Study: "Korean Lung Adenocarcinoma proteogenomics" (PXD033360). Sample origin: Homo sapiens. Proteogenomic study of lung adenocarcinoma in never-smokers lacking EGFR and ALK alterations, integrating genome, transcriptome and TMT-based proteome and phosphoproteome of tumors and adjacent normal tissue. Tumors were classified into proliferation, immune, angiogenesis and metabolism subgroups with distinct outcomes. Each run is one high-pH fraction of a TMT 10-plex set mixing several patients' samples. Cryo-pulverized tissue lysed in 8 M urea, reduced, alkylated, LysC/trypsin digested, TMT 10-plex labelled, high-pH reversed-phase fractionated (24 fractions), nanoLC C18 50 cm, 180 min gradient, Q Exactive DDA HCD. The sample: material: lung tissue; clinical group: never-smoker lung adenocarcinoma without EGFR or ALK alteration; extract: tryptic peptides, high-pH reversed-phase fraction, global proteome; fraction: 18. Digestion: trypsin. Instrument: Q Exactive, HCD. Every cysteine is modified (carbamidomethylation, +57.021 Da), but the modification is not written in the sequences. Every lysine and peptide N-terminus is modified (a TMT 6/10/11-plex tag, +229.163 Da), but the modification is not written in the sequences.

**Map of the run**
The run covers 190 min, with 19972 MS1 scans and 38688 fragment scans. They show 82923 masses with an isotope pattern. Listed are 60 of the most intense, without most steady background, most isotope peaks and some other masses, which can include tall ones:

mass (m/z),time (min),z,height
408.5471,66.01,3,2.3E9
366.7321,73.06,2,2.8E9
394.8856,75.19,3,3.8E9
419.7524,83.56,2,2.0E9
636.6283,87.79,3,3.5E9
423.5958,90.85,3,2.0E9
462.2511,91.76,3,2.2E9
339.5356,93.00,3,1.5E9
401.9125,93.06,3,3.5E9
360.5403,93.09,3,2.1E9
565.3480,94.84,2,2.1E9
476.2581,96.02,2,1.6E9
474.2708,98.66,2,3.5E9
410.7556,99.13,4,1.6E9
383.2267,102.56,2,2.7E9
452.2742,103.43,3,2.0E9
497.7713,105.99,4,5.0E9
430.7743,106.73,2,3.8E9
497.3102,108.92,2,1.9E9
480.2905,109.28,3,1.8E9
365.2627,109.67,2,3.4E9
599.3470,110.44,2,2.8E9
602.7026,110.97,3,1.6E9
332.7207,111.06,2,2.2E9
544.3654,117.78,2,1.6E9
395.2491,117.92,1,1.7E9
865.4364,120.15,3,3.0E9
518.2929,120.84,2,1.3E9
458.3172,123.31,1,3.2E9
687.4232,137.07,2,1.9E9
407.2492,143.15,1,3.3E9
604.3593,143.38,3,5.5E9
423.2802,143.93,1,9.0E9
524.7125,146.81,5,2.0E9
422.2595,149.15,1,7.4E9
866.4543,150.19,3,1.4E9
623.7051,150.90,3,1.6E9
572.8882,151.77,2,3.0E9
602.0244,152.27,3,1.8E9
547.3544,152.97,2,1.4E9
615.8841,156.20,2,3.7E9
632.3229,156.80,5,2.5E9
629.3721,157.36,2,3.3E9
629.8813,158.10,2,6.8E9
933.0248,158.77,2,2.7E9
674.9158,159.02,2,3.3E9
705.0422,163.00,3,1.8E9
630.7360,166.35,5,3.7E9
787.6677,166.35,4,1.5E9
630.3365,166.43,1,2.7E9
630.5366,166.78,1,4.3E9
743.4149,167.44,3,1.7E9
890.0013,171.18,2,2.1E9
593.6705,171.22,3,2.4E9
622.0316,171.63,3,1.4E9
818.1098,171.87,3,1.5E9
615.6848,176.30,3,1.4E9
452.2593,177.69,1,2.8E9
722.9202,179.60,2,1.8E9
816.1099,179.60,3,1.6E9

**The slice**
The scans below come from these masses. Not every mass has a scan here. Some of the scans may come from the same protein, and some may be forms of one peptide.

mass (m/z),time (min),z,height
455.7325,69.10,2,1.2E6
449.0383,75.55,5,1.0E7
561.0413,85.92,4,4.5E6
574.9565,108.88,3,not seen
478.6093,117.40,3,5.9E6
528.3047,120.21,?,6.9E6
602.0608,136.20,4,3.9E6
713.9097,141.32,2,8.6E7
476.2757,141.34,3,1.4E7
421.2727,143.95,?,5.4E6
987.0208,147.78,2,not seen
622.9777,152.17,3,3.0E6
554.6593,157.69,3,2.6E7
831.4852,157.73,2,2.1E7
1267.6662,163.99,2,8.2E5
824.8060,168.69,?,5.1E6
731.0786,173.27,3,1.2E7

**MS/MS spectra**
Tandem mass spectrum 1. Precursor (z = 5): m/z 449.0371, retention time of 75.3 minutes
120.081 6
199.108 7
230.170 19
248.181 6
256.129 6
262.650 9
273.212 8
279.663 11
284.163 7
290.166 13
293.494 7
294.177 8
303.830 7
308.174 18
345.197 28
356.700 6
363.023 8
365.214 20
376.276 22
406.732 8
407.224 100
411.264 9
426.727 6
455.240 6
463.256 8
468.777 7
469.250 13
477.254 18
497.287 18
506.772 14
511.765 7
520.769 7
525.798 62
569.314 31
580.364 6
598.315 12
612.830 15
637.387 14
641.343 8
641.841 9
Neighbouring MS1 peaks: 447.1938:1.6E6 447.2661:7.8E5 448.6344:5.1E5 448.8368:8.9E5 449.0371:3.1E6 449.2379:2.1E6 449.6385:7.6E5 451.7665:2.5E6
Peak assignments: {"F immonium": 120.081, "cleaved tag": 230.170, "b3++": 279.663, "b4++": 308.174, "b1": 345.197, "b5++": 356.700, "y1": 376.276, "y5++": 411.264, "y6++": 468.777, "y7++": 497.287, "y8++": 525.798, "y9++": 569.314, "y3": 580.364, "b4-NH3": 598.315, "y10++": 612.830, "y4": 637.387, "y11++": 641.343, "y11++ isotope": 641.841}
Suggested sequence: DGRGPM(ox)TGSSGGDR(me2)GGFK
Estimated confidence: 85%
Alternative assignments: something unlisted, probability 15%

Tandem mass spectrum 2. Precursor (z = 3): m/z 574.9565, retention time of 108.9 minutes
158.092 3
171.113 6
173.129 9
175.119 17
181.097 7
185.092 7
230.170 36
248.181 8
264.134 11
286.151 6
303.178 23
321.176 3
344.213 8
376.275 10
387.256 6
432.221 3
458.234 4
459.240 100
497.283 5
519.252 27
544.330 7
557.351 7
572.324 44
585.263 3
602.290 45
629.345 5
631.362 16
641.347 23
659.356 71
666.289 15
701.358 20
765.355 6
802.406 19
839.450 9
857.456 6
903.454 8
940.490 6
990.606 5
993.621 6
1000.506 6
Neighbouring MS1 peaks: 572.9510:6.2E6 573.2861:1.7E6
Peak assignments: {"y1-NH3": 158.092, "y1": 175.119, "int(SP)": 185.092, "cleaved tag": 230.170, "y3-NH3": 286.151, "y3": 303.178, "b1": 344.213, "y4": 432.221, "b2": 459.240, "y5": 519.252, "a3": 544.330, "b3": 572.324, "y6-CH4SO": 602.290, "a4": 631.362, "b4-H2O": 641.347, "b4": 659.356, "y6": 666.289, "y7-CH4SO": 701.358, "y7": 765.355, "y8-CH4SO": 802.406, "b6-H2O": 839.450, "b6": 857.456, "y9-CH4SO": 903.454, "b7-H2O": 940.490, "y10-CH4SO": 1000.506}
Suggested sequence: NDLSPTTVM(ox)SEGAR
Estimated confidence: 99%
Alternative assignments: -

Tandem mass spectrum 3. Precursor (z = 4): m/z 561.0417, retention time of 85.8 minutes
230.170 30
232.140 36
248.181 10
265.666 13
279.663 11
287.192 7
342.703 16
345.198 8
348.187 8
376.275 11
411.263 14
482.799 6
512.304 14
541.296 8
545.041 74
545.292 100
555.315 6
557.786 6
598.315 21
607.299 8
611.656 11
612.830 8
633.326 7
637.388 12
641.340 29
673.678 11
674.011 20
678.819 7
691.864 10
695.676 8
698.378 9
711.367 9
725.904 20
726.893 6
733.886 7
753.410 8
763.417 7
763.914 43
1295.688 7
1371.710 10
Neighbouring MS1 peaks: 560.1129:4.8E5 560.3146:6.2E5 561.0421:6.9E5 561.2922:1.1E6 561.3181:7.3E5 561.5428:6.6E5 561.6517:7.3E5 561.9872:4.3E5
Peak assignments: {"cleaved tag": 230.170, "b3++": 279.663, "b1": 345.198, "b5-NH3++": 348.187, "y1": 376.275, "y5++": 411.263, "b3-NH3": 541.296, "p-CH4SO++++": 545.041, "p-CH4SO++++ isotope": 545.292, "b4-NH3": 598.315, "y10++": 612.830, "y4": 637.388, "y11++": 641.340, "y12++": 691.864}
Suggested sequence: DGRGPM(ox)TGSSGGDR(me2)GGFK
Estimated confidence: 30%
Alternative assignments: DGRGP(ox)MTGSSGGDR(me2)GGFK, probability 10%; something unlisted, probability 60%

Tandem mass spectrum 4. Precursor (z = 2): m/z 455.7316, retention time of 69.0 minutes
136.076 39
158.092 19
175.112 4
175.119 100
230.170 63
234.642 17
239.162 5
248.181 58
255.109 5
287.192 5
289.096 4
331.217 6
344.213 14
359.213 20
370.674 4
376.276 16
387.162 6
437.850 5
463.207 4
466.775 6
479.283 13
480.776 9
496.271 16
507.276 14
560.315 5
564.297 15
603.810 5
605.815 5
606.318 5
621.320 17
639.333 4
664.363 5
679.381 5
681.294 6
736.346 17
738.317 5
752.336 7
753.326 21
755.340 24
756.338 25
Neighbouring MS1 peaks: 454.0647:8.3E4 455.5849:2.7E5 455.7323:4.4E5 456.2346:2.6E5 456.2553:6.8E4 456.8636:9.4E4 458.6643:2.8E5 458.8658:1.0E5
Peak assignments: {"Y immonium": 136.076, "y1-NH3": 158.092, "y1": 175.119, "cleaved tag": 230.170, "b1": 287.192, "b2": 344.213, "y4-NH3": 387.162, "a3": 479.283, "b3": 507.276, "b4": 564.297, "b5": 621.320, "b6": 736.346}
Suggested sequence: GGYGGDR
Estimated confidence: 98%
Alternative assignments: -

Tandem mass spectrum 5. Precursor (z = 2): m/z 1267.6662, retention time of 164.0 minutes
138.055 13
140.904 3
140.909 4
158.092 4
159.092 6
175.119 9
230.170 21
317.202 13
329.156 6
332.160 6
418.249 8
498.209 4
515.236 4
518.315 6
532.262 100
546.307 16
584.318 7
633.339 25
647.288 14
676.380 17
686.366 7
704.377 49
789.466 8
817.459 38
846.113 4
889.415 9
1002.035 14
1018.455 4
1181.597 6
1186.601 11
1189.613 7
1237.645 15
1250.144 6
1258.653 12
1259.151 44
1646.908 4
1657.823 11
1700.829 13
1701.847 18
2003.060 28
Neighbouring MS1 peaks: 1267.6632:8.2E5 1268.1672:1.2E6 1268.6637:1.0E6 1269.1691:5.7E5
Peak assignments: {"y1-NH3": 158.092, "W immonium": 159.092, "y1": 175.119, "cleaved tag": 230.170, "b1": 317.202, "y3-NH3": 329.156, "int(PYA)": 332.160, "b2": 418.249, "y4-NH3": 515.236, "a3": 518.315, "y4": 532.262, "b3": 546.307, "b4": 633.339, "y5": 647.288, "a5": 676.380, "b5-H2O": 686.366, "b5": 704.377, "a6": 789.466, "b6": 817.459, "y7": 889.415, "b16++": 1002.035, "y8": 1018.455, "p-H2O++": 1258.653, "p-NH3++": 1259.151, "y14-NH3": 1700.829, "b16": 2003.060}
Suggested sequence: STQSAIPYALRVELEDWNGR
Estimated confidence: 99%
Alternative assignments: -

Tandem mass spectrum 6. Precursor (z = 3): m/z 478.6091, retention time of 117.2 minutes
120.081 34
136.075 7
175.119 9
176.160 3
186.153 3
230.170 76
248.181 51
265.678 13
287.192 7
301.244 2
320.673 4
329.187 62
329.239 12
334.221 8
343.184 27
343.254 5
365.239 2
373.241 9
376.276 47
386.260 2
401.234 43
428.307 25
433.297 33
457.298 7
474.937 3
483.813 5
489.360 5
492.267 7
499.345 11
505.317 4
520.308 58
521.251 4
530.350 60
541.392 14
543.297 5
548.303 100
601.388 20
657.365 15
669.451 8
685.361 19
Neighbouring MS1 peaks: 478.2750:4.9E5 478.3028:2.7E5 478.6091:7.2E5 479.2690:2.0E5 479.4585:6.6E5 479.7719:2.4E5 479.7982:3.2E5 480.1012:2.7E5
Peak assignments: no assignments
Suggested sequence: no confident match

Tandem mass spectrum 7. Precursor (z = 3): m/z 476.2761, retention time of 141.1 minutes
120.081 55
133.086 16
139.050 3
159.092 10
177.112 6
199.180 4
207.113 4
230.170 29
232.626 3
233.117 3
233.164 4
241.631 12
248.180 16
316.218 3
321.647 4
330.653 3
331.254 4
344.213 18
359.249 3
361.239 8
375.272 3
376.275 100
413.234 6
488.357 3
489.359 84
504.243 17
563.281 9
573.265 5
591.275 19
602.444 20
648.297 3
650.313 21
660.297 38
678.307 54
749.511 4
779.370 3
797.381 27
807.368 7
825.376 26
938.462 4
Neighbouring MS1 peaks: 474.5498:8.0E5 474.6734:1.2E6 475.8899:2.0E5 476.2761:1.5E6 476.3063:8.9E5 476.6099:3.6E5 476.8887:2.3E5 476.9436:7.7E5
Peak assignments: {"F immonium": 120.081, "cleaved tag": 230.170, "a1": 316.218, "b1": 344.213, "y1-NH3": 359.249, "y1": 376.275, "y2": 489.359, "b2": 504.243, "a3": 563.281, "b3-H2O": 573.265, "b3": 591.275, "y3": 602.444, "a4": 650.313, "b4-H2O": 660.297, "b4": 678.307, "y4": 749.511, "a5": 797.381, "b5-H2O": 807.368, "b5": 825.376, "b6": 938.462}
Suggested sequence: NCSSFLIK
Estimated confidence: 99%
Alternative assignments: -

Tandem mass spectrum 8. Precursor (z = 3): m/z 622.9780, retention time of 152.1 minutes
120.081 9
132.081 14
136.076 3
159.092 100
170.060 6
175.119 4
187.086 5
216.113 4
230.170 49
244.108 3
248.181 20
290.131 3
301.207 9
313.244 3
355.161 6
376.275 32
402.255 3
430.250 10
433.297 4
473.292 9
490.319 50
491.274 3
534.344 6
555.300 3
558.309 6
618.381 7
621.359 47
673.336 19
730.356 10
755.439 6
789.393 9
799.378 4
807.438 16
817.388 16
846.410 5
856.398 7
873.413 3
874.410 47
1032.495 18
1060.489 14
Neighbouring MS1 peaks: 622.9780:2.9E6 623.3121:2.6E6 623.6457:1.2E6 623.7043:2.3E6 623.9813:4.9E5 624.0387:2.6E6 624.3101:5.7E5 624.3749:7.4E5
Peak assignments: {"W immonium": 159.092, "int(GW-CO)": 216.113, "cleaved tag": 230.170, "int(GW)": 244.108, "b1": 301.207, "y1": 376.275, "a2": 402.255, "b2": 430.250, "y2-NH3": 473.292, "y2": 490.319, "b3": 558.309, "y3": 621.359, "b4": 673.336, "b5": 730.356, "a6": 789.393, "b6-H2O": 799.378, "y4": 807.438, "b6": 817.388, "a7": 846.410, "b7-H2O": 856.398, "b7": 874.410, "a8": 1032.495, "b8": 1060.489}
Suggested sequence: AEQDGSGWWMNK
Estimated confidence: 99%
Alternative assignments: -

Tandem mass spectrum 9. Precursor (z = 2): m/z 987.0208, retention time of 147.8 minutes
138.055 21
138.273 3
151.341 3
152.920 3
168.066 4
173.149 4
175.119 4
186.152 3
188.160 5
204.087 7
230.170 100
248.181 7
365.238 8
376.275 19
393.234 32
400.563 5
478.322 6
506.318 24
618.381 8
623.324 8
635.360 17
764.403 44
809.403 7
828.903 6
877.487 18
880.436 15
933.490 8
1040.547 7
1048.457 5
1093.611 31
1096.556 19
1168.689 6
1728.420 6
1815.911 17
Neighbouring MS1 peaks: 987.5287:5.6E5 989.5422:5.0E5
Peak assignments: {"cleaved tag": 230.170, "a1": 365.238, "y1": 376.275, "b1": 393.234, "a2": 478.322, "b2": 506.318, "y3": 618.381, "b3": 635.360, "b4": 764.403, "b5": 877.487, "y6": 933.490, "b6": 1040.547, "y7": 1096.556}
Suggested sequence: YLQ(deam)EIYNSNNQK
Estimated confidence: 99%
Alternative assignments: -

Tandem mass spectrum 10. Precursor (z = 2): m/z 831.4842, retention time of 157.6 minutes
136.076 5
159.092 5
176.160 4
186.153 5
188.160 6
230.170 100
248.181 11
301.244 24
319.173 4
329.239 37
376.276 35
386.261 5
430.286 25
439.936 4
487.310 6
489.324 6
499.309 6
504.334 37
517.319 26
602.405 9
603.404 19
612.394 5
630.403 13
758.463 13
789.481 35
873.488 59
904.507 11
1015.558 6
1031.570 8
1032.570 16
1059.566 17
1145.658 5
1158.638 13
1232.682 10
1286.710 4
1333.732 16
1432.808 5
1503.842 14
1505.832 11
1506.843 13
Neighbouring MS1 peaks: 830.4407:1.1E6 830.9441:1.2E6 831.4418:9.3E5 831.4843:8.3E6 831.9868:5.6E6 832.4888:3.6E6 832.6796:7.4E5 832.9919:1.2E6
Peak assignments: {"W immonium": 159.092, "cleaved tag": 230.170, "a1": 301.244, "b1": 329.239, "y1": 376.276, "b2": 430.286, "y2-NH3": 487.310, "a3": 489.324, "b3-H2O": 499.309, "y2": 504.334, "b3": 517.319, "a4": 602.405, "y3": 603.404, "b4-H2O": 612.394, "b4": 630.403, "b5": 758.463, "y4": 789.481, "b6": 873.488, "y5": 904.507, "a7": 1031.570, "y6": 1032.570, "b7": 1059.566, "y7": 1145.658, "b8": 1158.638, "y8": 1232.682, "y9": 1333.732}
Suggested sequence: VTSIQDWVQK
Estimated confidence: 99%
Alternative assignments: -

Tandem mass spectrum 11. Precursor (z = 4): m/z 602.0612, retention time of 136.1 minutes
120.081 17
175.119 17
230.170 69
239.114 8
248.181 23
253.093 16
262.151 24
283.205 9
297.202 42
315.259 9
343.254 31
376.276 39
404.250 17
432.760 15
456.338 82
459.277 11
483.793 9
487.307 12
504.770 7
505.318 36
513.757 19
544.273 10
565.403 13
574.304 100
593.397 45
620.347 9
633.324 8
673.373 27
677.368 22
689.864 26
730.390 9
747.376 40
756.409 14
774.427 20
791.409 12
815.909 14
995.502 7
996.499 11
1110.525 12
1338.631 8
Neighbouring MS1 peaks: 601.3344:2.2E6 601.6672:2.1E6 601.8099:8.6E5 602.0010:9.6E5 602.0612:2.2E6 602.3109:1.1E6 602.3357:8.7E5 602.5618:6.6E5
Peak assignments: no assignments
Suggested sequence: unidentified

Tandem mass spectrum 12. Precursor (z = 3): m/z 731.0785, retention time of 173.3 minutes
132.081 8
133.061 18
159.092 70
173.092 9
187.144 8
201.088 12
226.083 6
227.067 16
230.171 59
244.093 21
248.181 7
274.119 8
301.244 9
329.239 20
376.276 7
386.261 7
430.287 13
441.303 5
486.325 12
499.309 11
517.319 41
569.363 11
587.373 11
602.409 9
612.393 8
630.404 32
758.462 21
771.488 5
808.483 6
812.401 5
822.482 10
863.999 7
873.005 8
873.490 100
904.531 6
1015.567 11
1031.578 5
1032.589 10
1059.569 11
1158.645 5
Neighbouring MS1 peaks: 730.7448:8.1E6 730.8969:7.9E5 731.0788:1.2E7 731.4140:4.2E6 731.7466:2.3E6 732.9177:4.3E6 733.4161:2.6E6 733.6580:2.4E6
Peak assignments: {"y1": 133.061, "W immonium": 159.092, "int(AE-CO)": 173.092, "int(AE)": 201.088, "cleaved tag": 230.171, "y2-H2O": 244.093, "a1": 301.244, "b1": 329.239, "b2": 430.287, "int(QK)": 486.325, "b3-H2O": 499.309, "b3": 517.319, "int(QKT-H2O)": 569.363, "int(QKT)": 587.373, "a4": 602.409, "b4-H2O": 612.393, "b4": 630.404, "b5": 758.462, "b10++": 822.482, "b11-H2O++": 863.999, "b11++": 873.005, "b6": 873.490, "y6": 904.531, "y7-NH3": 1015.567, "a7": 1031.578, "y7": 1032.589, "b7": 1059.569, "b8": 1158.645}
Suggested sequence: VTSIQDWVQKTIAEN with an M+1 precursor
Estimated confidence: 99%
Alternative assignments: -

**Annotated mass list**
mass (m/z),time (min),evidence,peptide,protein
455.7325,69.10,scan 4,GGYGGDR,TAF15
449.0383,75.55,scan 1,DGRGPM(ox)TGSSGGDR(me2)GGFK,TAF15
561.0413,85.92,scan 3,DGRGPM(ox)TGSSGGDR(me2)GGFK (only a guess),"TAF15, if the peptide is right"
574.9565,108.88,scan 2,NDLSPTTVM(ox)SEGAR,BLVRB
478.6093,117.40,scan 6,not assigned,-
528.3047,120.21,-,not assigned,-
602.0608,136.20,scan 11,not assigned,-
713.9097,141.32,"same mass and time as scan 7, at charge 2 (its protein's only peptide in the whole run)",NCSSFLIK,RPL28 (rests on one peptide)
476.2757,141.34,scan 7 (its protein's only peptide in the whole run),NCSSFLIK,RPL28 (rests on one peptide)
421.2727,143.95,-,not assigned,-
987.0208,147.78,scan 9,YLQ(deam)EIYNSNNQK,FGG
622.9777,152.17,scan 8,AEQDGSGWWMNK,FGG
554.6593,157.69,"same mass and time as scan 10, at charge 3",VTSIQDWVQK,HP
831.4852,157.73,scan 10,VTSIQDWVQK,HP
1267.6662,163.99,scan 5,STQSAIPYALRVELEDWNGR,FGG
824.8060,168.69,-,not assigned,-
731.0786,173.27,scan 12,VTSIQDWVQKTIAEN with an M+1 precursor,HP

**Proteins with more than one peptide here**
- Scans 1 and 4: 2 peptides of TATA-binding protein-associated factor 2N (TAF15, Q92804). These scans cover residues 193-210 and 416-422 of its 592 residues. Scan 3 may belong here too.
- Scans 5, 8 and 9: 3 peptides of Fibrinogen gamma chain (FGG, P02679). These scans cover residues 135-146, 263-282 and 353-364 of its 453 residues.
- Scans 10 and 12: 2 peptides of Haptoglobin (HP, P00738). These scans cover residues 392-406 of its 406 residues.